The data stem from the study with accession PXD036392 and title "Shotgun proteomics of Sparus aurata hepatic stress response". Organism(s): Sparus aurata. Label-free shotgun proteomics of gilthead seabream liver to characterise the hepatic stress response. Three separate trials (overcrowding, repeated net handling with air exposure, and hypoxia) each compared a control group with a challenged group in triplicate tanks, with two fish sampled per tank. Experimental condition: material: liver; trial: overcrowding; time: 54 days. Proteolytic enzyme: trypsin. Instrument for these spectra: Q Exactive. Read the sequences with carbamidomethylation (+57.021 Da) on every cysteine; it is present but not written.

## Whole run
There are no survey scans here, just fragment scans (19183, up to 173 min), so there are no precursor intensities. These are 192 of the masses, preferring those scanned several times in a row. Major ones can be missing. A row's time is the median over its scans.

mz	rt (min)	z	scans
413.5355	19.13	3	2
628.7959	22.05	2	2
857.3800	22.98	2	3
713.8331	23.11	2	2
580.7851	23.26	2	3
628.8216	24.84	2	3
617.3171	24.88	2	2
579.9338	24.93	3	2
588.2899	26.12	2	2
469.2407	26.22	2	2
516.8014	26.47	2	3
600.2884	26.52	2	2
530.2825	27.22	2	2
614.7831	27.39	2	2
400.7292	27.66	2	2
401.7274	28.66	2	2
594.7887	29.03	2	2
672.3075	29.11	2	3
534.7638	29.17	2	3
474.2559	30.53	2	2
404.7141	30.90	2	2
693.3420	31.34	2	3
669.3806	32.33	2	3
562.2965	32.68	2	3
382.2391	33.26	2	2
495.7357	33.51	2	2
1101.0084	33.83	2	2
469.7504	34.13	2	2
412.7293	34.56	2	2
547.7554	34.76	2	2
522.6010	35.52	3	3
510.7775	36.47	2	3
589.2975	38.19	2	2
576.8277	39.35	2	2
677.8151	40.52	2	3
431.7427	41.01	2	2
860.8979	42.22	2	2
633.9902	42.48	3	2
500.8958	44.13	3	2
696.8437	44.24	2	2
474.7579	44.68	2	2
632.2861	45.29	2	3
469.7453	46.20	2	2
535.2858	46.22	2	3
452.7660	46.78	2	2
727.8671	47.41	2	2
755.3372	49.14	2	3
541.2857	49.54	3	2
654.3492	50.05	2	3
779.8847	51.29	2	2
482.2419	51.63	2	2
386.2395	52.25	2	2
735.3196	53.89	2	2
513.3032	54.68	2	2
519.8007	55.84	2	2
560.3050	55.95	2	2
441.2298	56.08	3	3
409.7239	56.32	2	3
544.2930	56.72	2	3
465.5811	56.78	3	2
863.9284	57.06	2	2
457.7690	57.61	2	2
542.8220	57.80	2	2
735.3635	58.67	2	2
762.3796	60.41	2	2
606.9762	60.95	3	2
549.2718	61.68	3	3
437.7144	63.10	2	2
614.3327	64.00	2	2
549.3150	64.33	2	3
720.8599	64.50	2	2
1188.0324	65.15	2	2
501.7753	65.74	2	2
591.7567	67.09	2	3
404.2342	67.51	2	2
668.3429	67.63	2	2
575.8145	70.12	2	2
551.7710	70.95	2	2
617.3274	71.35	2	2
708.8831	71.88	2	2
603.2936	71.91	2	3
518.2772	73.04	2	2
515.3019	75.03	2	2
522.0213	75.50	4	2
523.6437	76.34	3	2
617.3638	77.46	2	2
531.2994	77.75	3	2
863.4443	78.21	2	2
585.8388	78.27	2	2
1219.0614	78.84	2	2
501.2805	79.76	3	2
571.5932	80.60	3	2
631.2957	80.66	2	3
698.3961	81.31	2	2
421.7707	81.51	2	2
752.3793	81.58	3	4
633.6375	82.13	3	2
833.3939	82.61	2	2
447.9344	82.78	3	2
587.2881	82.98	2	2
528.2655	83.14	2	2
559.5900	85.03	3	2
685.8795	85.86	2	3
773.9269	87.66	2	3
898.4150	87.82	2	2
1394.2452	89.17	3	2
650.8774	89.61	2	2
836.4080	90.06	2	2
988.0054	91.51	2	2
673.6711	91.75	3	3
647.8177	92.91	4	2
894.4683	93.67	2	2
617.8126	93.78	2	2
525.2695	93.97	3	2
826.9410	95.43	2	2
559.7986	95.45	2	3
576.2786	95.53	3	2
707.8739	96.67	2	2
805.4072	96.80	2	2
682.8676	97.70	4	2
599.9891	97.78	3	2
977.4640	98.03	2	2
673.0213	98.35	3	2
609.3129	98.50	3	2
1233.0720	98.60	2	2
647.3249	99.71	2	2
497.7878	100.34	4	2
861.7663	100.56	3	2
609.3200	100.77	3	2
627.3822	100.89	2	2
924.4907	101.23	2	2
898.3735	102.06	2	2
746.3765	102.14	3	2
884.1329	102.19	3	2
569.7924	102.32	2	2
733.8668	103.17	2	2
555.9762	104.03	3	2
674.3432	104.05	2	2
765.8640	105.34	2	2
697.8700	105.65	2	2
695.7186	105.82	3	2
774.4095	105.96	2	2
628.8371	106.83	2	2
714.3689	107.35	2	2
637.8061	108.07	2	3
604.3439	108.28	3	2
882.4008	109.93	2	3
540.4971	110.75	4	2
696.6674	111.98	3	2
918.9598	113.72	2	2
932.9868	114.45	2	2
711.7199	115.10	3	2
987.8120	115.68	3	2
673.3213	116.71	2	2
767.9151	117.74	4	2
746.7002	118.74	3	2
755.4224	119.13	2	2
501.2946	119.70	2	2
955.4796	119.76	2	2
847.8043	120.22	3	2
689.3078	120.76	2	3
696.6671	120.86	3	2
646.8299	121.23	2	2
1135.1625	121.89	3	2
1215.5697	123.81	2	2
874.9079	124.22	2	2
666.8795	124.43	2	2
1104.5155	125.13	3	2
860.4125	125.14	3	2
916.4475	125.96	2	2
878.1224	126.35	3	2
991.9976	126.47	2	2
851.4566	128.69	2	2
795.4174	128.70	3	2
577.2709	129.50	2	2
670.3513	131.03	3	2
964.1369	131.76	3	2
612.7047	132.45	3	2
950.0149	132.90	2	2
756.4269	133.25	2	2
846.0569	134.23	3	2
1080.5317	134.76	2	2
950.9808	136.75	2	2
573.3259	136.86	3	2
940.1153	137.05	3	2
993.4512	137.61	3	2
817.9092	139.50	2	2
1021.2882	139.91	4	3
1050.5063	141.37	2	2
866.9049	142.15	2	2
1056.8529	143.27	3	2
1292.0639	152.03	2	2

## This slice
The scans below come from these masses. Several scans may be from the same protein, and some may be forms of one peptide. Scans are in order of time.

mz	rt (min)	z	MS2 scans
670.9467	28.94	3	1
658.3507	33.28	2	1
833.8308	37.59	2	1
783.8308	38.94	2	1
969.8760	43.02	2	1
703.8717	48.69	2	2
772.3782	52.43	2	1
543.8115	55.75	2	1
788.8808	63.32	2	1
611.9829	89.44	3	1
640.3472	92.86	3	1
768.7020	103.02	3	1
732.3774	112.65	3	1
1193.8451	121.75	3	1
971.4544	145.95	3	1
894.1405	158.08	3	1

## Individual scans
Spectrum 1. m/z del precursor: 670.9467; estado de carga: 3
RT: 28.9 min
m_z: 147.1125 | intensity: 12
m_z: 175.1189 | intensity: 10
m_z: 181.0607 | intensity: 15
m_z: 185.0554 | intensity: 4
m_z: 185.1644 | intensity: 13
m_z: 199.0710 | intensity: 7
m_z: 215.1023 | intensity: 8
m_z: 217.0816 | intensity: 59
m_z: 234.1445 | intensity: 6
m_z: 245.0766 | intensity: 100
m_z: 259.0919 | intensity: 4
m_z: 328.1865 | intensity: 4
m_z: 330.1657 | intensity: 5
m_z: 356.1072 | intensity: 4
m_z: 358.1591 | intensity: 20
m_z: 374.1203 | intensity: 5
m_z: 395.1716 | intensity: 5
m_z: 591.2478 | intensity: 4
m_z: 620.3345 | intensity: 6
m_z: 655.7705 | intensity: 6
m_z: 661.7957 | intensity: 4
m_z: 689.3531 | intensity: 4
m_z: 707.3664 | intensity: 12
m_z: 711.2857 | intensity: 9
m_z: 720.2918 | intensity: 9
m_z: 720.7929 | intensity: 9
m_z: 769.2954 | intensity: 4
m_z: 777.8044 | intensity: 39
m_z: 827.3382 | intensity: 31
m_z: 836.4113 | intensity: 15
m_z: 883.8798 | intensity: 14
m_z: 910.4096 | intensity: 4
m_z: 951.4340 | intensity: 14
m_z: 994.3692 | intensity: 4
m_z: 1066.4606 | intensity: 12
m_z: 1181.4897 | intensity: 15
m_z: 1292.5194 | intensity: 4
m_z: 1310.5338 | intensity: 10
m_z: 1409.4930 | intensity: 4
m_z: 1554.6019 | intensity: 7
Peak identities: y(1) +K at 147.1125; y(5) at 620.3345; y(6) +S at 707.3664; y(7) +E at 836.4113; y(8) +D at 951.4340; y(9) +D at 1066.4606; y(10) +D at 1181.4897; y(10)²⁺ at 591.2478; y(11) +E at 1310.5338; y(11)²⁺ at 655.7705; y(12)²⁺ +E at 720.2918; y(13) +D at 1554.6019; y(13)²⁺ at 777.8044; y(14)²⁺ +V at 827.3382; y(15)²⁺ +I at 883.8798; b(2) +DE at 245.0766; b(3) +I at 358.1591; y(6)-H2O at 689.3531; y(11)-H2O at 1292.5194; y(12)-H2O²⁺ at 711.2857; y(13)-NH3²⁺ at 769.2954; a(2) at 217.0816; a(3) at 330.1657; VD internal at 215.1023; EE internal at 259.0919; IVD internal at 328.1865; DEE-H2O internal at 356.1072; DEE internal at 374.1203; y(12)²⁺ isotope at 720.7929
Plausible peptides: {"DEIVDEEDDDESTRTDK": 0.99}

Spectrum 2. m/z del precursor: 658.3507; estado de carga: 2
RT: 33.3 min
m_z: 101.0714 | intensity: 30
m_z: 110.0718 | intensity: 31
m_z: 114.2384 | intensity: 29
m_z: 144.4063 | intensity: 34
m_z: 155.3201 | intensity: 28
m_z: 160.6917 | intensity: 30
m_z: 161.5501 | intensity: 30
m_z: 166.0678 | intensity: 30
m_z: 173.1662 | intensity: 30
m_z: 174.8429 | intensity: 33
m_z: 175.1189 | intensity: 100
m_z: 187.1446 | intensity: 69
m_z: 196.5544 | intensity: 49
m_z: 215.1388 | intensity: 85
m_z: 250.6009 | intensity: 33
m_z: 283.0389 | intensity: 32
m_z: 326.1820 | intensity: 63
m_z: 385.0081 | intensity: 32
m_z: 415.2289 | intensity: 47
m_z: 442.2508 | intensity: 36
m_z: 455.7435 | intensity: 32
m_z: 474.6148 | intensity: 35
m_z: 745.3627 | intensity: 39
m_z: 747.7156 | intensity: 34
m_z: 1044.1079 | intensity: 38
Peak identities: nothing assigned
Plausible peptides: none found

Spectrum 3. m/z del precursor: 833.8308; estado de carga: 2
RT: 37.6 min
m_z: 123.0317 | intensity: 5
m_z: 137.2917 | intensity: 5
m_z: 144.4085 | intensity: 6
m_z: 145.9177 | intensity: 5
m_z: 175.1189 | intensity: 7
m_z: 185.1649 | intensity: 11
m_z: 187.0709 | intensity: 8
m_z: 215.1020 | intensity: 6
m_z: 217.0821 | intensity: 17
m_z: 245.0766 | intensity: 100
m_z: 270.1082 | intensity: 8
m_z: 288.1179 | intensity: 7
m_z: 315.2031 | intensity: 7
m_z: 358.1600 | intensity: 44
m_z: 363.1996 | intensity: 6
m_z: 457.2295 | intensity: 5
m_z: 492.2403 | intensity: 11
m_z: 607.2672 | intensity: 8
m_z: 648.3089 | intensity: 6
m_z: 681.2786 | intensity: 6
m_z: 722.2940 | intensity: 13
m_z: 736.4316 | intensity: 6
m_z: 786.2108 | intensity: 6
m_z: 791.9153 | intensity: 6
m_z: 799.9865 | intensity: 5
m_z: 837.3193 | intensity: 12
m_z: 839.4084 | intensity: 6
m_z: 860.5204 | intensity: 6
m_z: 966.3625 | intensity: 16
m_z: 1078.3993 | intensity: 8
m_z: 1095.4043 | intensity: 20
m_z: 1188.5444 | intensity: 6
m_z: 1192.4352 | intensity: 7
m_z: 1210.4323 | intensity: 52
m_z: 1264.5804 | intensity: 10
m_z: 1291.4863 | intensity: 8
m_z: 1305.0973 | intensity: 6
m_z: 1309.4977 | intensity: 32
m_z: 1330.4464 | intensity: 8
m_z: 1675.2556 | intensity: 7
Relative to scan 1, the neutral mass is about 344.17 Da lighter. Recurring here: scan 1's b(2) and b(3). Moved by the same mass: that scan's y(6) to 363.1996 (y(3) here), y(7) to 492.2403 (y(4) here), y(8) to 607.2672 (y(5) here), y(9) to 722.2940 (y(6) here), y(10) to 837.3193 (y(7) here).
Peak identities: y(1) +R at 175.1189; y(3) +ST at 363.1996; y(4) +E at 492.2403; y(5) +D at 607.2672; y(6) +D at 722.2940; y(7) +D at 837.3193; y(8) +E at 966.3625; y(9) +E at 1095.4043; y(10) +D at 1210.4323; y(11) +V at 1309.4977; b(2) +DE at 245.0766; b(3) +I at 358.1600; b(4) +V at 457.2295; y(11)-H2O at 1291.4863; a(2) at 217.0821; VD internal at 215.1020
Plausible peptides: {"DEIVDEEDDDESTR": 0.99}

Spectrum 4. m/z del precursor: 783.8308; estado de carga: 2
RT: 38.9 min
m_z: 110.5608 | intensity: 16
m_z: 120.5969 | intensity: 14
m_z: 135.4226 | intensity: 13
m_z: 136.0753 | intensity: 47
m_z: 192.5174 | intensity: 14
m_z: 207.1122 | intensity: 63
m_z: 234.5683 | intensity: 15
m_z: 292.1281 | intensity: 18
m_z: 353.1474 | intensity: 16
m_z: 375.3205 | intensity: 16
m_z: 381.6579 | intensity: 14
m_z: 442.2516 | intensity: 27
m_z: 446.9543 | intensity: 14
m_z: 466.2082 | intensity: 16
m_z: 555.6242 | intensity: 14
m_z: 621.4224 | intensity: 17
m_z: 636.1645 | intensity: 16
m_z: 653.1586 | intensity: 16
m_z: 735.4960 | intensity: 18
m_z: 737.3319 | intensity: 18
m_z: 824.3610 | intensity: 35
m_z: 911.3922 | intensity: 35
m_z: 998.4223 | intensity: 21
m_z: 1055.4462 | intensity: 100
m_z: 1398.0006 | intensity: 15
Peak identities: y(7) at 737.3319; y(8) +S at 824.3610; y(9) +S at 911.3922; y(10) +S at 998.4223; y(11) +G at 1055.4462; b(3) +SFG at 292.1281; a(2) at 207.1122; Imm-Y at 136.0753
Plausible peptides: {"SFGGYGSSSNNGGYGR": 0.90}

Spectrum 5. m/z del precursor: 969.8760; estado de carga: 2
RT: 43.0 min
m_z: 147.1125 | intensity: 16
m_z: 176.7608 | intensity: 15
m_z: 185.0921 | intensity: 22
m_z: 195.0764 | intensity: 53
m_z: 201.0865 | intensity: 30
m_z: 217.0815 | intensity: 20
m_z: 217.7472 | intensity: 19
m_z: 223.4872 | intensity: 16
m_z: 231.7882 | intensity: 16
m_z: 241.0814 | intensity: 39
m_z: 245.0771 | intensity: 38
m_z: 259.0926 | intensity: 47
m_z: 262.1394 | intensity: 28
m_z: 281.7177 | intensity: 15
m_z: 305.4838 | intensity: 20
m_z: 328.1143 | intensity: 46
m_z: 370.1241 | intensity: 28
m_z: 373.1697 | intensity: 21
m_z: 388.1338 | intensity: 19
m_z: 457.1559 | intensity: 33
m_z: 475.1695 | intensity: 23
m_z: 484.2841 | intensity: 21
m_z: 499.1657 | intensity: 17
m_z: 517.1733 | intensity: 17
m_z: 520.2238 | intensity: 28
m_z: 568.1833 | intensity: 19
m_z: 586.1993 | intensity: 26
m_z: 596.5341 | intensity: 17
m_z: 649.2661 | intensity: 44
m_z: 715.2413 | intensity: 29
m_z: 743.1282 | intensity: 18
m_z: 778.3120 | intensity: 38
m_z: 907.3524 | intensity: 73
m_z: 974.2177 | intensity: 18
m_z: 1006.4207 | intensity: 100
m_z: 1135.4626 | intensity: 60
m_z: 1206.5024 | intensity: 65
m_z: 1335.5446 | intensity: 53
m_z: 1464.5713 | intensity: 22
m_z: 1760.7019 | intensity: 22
Peak identities: y(1) +K at 147.1125; y(2) +D at 262.1394; y(4) +EE at 520.2238; y(5) +E at 649.2661; y(6) +E at 778.3120; y(7) +E at 907.3524; y(8) +V at 1006.4207; y(9) +E at 1135.4626; y(10) +A at 1206.5024; y(11) +E at 1335.5446; y(12) +E at 1464.5713; b(4) at 475.1695; y(3)-H2O at 373.1697; b(3)-H2O at 328.1143; b(4)-H2O at 457.1559; b(5)-H2O at 586.1993; b(6)-H2O at 715.2413; EA internal at 201.0865; TD internal at 217.0815; EE-H2O internal at 241.0814; DE internal at 245.0771; EE internal at 259.0926; EEE-H2O internal at 370.1241; EEE internal at 388.1338; EEEE internal at 517.1733
Plausible peptides: {"ETDEEEAEVEEEEEDK": 0.99}

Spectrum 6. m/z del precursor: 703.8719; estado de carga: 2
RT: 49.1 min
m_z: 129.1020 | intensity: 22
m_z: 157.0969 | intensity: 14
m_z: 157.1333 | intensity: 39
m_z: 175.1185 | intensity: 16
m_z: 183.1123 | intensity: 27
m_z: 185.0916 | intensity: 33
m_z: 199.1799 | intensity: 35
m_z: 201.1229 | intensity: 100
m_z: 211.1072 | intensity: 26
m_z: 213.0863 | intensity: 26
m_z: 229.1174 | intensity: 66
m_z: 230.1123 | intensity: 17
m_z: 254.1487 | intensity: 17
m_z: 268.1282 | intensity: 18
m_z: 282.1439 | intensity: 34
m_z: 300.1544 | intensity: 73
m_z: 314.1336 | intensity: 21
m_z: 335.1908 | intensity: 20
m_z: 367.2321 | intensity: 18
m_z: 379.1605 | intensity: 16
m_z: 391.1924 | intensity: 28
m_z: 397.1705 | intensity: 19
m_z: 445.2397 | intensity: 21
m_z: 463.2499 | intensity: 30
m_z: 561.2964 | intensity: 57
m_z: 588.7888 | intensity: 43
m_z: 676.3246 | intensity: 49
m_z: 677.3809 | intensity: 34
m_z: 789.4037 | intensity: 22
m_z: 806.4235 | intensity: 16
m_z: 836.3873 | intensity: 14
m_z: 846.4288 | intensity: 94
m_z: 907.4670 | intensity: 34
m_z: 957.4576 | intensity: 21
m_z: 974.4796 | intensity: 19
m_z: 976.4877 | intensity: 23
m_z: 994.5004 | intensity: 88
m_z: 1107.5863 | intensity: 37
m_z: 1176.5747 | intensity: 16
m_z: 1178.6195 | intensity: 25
Peak identities: y(3) +TSK at 335.1908; y(4) +Q at 463.2499; y(6) +TI at 677.3809; y(7) +E at 806.4235; y(8) +T at 907.4670; y(9) +S at 994.5004; y(10) +I at 1107.5863; y(11) +A at 1178.6195; b(2) +EV at 229.1174; b(3) +A at 300.1544; y(1)-H2O at 129.1020; y(4)-H2O at 445.2397; y(7)-NH3 at 789.4037; y(9)-H2O at 976.4877; b(2)-H2O at 211.1072; b(3)-H2O at 282.1439; a(2) at 201.1229; QT internal at 230.1123
Plausible peptides: {"EVAISTETIQTSK": 0.99}
Probably co-isolated: ETTTQGLDGLSER [z=2] - y(1) at 175.1185; y(3) at 391.1924; y(5) at 561.2964; y(6) at 676.3246; y(8) at 846.4288; y(11) at 1176.5747

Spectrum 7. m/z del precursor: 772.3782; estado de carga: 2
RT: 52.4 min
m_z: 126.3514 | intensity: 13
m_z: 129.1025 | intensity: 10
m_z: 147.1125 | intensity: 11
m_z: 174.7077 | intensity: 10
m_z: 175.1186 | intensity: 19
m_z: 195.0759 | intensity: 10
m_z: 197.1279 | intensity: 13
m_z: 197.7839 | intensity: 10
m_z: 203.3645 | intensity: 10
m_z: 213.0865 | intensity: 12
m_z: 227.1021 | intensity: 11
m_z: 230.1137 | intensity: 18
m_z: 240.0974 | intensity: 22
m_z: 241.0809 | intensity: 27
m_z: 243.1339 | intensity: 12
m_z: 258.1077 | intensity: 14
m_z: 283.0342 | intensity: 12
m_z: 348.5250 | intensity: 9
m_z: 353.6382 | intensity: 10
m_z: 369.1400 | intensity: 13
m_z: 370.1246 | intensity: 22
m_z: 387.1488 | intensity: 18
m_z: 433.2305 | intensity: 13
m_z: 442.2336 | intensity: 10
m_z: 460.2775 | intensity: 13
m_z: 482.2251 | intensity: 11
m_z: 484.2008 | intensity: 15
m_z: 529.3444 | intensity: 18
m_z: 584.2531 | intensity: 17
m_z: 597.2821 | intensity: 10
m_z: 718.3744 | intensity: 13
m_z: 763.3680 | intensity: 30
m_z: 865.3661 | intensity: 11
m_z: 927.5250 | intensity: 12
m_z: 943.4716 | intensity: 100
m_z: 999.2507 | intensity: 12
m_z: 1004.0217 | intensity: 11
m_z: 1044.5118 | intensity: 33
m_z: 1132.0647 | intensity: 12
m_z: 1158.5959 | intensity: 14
Peak identities: y(1) +K at 147.1125; y(4) +LAE at 460.2775; y(8) at 943.4716; y(9) +T at 1044.5118; b(2) +QE at 258.1077; b(3) +E at 387.1488; y(1)-H2O at 129.1025; b(2)-H2O at 240.0974; b(2)-NH3 at 241.0809; b(3)-H2O at 369.1400; b(3)-NH3 at 370.1246; b(4)-H2O at 482.2251; b(5)-NH3 at 584.2531; a(2) at 230.1137; p-H2O²⁺ at 763.3680; PE internal at 227.1021; EL internal at 243.1339; PEEQ internal at 484.2008; PEEQL internal at 597.2821
Plausible peptides: {"QEELTPEEQLAEK": 0.99}

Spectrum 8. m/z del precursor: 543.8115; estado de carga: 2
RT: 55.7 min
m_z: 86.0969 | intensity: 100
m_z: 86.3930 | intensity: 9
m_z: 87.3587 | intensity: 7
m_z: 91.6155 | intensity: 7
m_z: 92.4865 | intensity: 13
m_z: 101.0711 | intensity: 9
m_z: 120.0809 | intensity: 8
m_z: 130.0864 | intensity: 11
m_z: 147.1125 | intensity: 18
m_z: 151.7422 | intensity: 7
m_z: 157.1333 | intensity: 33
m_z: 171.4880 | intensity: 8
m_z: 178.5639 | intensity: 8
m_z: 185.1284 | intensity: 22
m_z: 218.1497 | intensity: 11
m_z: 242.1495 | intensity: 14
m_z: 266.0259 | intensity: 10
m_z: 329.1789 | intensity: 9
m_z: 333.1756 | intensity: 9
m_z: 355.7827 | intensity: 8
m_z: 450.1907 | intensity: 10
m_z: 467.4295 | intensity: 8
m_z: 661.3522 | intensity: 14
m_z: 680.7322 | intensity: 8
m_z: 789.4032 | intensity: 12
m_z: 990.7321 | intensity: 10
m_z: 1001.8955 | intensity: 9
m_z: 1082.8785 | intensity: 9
Peak identities: y(1) +K at 147.1125; y(2) +A at 218.1497; y(3) +D at 333.1756; y(6) +SLQ at 661.3522; y(7) +Q at 789.4032; b(2) +AL at 185.1284; y(1)-NH3 at 130.0864; a(2) at 157.1333; IQ internal at 242.1495; IQS internal at 329.1789; Imm-L/I at 86.0969; Imm-Q at 101.0711
Plausible peptides: {"ALIQSLQDAK": 0.99}

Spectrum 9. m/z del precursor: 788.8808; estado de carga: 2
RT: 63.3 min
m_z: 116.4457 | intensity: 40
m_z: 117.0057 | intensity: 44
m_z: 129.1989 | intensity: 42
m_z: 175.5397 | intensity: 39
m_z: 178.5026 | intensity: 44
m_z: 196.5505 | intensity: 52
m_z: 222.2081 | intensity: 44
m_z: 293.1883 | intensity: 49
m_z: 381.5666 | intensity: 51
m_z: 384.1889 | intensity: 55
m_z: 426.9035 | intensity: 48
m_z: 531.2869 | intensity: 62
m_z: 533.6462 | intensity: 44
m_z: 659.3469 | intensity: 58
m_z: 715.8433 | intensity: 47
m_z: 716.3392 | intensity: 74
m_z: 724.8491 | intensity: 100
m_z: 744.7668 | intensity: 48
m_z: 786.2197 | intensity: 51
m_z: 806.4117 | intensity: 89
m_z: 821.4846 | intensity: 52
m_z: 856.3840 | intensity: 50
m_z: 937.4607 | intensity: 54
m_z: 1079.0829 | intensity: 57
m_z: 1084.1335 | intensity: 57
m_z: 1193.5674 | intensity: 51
Peak identities: y(4) at 531.2869; y(5) +Q at 659.3469; y(6) +F at 806.4117; y(7) +M at 937.4607; y(9) +QQ at 1193.5674; y(12)²⁺ +PGT at 724.8491; b(5) at 384.1889; y(12)-H2O²⁺ at 715.8433; y(12)-NH3²⁺ at 716.3392
Plausible peptides: {"GAPGTQQMFQENIR": 0.90}

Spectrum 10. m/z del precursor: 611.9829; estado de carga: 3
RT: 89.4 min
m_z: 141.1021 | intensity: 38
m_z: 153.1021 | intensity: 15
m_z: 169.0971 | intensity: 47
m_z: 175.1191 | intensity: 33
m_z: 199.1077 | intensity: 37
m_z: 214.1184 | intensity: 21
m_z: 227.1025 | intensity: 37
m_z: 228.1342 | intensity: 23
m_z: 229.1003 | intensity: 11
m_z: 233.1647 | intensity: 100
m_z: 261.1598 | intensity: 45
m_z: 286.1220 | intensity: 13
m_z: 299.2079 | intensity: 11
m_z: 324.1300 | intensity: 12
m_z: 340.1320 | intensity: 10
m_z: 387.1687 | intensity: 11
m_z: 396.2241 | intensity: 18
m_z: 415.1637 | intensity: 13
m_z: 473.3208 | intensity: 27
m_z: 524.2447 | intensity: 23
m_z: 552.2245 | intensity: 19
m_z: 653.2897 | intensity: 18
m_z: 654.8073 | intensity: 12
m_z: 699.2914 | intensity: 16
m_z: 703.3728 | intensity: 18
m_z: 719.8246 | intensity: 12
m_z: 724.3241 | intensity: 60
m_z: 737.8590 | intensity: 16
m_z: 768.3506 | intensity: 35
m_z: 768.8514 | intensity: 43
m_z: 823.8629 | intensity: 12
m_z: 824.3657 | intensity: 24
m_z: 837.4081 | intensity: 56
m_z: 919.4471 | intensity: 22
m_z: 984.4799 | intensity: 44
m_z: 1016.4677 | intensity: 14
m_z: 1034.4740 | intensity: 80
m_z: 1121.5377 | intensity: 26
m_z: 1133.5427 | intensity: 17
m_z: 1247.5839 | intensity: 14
Peak identities: y(4) at 473.3208; y(6) +DD at 703.3728; y(8) +TD at 919.4471; y(9) +D at 1034.4740; y(10) +V at 1133.5427; y(11) +N at 1247.5839; y(14)²⁺ +GGL at 737.8590; b(2) +LF at 261.1598; y(9)-H2O at 1016.4677; a(2) at 233.1647; VGG internal at 214.1184; GGL internal at 228.1342
Plausible peptides: {"LFVGGLNVDTDDDGLRK": 0.99}
Probably co-isolated: APEPMGEHFIAESFDR [z=3] - b(2) at 169.0971; y(1) at 175.1191; y(4) at 524.2447; y(5) at 653.2897; y(6) at 724.3241; y(7) at 837.4081; y(8) at 984.4799; y(9) at 1121.5377

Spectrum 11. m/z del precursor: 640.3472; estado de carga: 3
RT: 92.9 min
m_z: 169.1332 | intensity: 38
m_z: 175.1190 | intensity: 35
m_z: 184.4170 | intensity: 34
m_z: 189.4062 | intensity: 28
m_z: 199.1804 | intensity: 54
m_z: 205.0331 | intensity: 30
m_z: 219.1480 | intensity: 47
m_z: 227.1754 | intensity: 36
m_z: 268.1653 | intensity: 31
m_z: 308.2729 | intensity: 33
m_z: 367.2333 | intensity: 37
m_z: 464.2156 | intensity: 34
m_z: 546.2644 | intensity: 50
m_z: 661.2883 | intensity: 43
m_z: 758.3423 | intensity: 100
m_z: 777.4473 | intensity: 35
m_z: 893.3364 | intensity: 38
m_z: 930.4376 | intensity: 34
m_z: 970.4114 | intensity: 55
Peak identities: y(1) +R at 175.1190; y(5) at 546.2644; y(6) +D at 661.2883; y(7) +P at 758.3423; y(9) +AT at 930.4376; b(2) +LI at 227.1754; b(8) at 777.4473; a(2) at 199.1804; PGI internal at 268.1653; VPGI internal at 367.2333
Plausible peptides: {"LIAEPVPGIVATPDEGNAR": 0.90}

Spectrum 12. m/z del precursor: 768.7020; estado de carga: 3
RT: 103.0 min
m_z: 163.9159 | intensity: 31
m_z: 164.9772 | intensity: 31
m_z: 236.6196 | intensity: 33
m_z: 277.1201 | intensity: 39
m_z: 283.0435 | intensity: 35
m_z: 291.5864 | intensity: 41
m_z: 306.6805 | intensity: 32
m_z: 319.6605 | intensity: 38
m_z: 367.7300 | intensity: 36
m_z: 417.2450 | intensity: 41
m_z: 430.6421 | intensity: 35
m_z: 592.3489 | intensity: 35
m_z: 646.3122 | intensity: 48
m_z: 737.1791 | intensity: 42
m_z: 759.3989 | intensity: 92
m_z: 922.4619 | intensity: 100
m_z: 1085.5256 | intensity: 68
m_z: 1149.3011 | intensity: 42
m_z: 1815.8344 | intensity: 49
Peak identities: y(3) +LER at 417.2450; y(5) +ND at 646.3122; y(6) +L at 759.3989; y(7) +Y at 922.4619; y(8) +Y at 1085.5256
Plausible peptides: {"AREYQLNDSAAYYLNDLER": 0.90}

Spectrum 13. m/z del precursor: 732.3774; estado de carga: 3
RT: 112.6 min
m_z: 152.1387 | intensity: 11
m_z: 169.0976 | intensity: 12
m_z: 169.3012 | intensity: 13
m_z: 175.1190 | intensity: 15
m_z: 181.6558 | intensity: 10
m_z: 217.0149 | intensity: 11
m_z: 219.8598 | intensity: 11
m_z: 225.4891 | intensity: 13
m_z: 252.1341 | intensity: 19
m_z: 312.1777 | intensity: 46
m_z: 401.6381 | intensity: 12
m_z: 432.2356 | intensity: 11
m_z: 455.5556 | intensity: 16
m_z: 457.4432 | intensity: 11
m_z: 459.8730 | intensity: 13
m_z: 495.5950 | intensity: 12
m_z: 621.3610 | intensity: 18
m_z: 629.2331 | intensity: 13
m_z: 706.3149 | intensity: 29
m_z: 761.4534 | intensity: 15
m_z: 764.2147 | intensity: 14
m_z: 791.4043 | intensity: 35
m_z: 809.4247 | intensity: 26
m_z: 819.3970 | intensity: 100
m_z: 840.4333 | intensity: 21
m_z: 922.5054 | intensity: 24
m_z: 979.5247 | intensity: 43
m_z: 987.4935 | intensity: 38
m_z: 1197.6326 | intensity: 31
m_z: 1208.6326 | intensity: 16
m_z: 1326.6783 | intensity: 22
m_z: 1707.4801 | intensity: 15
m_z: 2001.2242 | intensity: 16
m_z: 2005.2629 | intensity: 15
Peak identities: y(5) at 621.3610; y(7) +GM at 809.4247; y(8) +L at 922.5054; y(9) +G at 979.5247; y(11) +TQ at 1208.6326; b(5) at 706.3149; b(6) +L at 819.3970; b(8) +PA at 987.4935; y(7)-H2O at 791.4043; PA internal at 169.0976
Plausible peptides: {"QREEYLPATQGLGMFVEVK": 0.90}

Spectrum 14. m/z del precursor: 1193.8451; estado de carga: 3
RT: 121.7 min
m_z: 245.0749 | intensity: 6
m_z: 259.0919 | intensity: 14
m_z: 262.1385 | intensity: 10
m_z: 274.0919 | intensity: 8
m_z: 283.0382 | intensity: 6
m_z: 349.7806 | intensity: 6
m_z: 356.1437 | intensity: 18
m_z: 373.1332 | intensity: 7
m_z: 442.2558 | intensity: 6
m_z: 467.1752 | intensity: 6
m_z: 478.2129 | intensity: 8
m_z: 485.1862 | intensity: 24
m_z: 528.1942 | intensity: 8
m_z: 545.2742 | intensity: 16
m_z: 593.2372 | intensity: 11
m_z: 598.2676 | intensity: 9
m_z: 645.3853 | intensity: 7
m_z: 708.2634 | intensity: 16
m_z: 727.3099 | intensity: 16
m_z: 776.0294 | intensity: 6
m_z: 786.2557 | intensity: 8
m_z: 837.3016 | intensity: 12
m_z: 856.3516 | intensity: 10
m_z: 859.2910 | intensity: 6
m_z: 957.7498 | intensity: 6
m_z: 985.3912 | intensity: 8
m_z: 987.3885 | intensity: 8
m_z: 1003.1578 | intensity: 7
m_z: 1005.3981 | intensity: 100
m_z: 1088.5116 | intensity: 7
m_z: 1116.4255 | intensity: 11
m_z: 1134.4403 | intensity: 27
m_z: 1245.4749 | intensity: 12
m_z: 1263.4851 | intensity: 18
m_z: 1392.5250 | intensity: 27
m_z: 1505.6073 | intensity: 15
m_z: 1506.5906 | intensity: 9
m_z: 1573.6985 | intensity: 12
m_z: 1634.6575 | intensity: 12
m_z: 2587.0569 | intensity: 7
Peak identities: y(2) +DK at 262.1385; y(4) +SE at 478.2129; y(5) +D at 593.2372; y(6) +D at 708.2634; y(7) +E at 837.3016; y(9) +PA at 1005.3981; y(10) +E at 1134.4403; y(11) +E at 1263.4851; y(12) +E at 1392.5250; y(13) +L at 1505.6073; y(14) +E at 1634.6575; b(5) at 545.2742; b(14) at 1573.6985; y(9)-H2O at 987.3885; y(10)-H2O at 1116.4255; y(11)-H2O at 1245.4749; DE internal at 245.0749; EE internal at 259.0919; EEP internal at 356.1437; DEQ internal at 373.1332; EEEP internal at 485.1862; PAEDD internal at 528.1942
Plausible peptides: {"LSMNVGLDEQIEDEP[+15.9949]EEELEEEPAEDDSEDK selected as M+1": 0.90}

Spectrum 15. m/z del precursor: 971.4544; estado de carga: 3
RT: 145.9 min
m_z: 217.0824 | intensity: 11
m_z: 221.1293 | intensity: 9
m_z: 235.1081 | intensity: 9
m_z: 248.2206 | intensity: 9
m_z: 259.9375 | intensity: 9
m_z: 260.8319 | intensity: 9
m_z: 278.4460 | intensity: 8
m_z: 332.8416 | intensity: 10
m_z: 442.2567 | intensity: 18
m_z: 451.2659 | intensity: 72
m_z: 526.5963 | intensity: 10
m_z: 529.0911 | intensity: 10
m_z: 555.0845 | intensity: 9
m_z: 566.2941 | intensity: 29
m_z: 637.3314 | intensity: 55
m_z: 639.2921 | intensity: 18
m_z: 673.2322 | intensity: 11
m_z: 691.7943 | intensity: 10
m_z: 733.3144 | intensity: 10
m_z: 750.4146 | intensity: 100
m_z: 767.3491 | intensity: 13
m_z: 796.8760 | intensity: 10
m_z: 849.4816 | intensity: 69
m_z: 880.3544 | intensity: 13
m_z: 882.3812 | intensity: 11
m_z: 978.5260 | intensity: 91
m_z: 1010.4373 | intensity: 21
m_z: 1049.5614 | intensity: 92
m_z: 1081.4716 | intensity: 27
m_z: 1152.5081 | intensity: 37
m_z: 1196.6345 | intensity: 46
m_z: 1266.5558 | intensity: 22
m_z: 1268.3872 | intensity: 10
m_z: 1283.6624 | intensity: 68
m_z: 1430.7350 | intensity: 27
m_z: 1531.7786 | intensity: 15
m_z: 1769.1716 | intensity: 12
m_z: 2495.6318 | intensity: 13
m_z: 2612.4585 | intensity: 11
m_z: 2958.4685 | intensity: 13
Peak identities: y(3) +YIR at 451.2659; y(4) +D at 566.2941; y(5) +A at 637.3314; y(6) +I at 750.4146; y(7) +V at 849.4816; y(8) +E at 978.5260; y(9) +A at 1049.5614; y(10) +F at 1196.6345; y(11) +S at 1283.6624; y(12) +F at 1430.7350; y(13) +T at 1531.7786; b(5) at 639.2921; b(6) +Q at 767.3491; b(7) +D at 882.3812; b(8) +Q at 1010.4373; b(9) +A at 1081.4716; b(10) +A at 1152.5081; b(11) +N at 1266.5558; DT internal at 217.0824; FS internal at 235.1081
Plausible peptides: {"MEQLHQDQAANDTFSFAEVIADYIR": 0.99}

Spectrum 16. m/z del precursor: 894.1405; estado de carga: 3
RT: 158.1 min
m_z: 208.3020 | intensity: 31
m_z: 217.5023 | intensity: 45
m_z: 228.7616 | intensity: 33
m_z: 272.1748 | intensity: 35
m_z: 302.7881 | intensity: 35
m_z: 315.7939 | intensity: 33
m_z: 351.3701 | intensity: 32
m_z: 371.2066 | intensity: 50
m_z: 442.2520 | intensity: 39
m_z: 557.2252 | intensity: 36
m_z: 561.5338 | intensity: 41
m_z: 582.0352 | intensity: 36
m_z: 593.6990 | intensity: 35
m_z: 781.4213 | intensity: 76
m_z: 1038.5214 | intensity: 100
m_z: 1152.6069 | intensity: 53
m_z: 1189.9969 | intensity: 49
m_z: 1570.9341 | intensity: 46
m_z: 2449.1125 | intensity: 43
Peak identities: y(6) at 781.4213; y(8) +QE at 1038.5214; b(3) +LWA at 371.2066; a(2) at 272.1748
Plausible peptides: {"LWAVANILTTMDTVIQETIQYTR": 0.60}

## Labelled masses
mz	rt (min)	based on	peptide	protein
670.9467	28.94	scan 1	DEIVDEEDDDESTRTDK	HSP90B1
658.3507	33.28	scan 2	no label	-
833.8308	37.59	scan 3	DEIVDEEDDDESTR	HSP90B1
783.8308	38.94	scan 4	SFGGYGSSSNNGGYGR	HNRNPA1L2
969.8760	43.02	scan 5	ETDEEEAEVEEEEEDK	HSP90B1
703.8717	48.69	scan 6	EVAISTETIQTSK	krt94 (or a close relative)
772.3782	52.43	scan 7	QEELTPEEQLAEK	EIF3J
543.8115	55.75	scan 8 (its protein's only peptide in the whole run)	ALIQSLQDAK	UDP-glucuronosyltransferase (A0A671VL54) (rests on one peptide)
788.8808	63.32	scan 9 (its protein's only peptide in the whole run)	GAPGTQQMFQENIR	PARP12 (rests on one peptide)
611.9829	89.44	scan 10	LFVGGLNVDTDDDGLRK	HNRNPA0
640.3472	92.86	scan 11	LIAEPVPGIVATPDEGNAR	ube2nb
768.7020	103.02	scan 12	AREYQLNDSAAYYLNDLER	GNAI2
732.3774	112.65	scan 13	QREEYLPATQGLGMFVEVK	TMED9
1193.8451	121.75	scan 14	LSMNVGLDEQIEDEP[+15.9949]EEELEEEPAEDDSEDK selected as M+1	HSP90B1
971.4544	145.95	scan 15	MEQLHQDQAANDTFSFAEVIADYIR	SNX1
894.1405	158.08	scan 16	LWAVANILTTMDTVIQETIQYTR (uncertain)	Zgc:85777 (A0A671TMC3), if the peptide is right

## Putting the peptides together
- Scans 1, 3, 5 and 14: 4 peptides of Endoplasmin (HSP90B1, A0A671XH81). These scans cover residues 306-321, 750-780 and 788-804 of its 840 residues.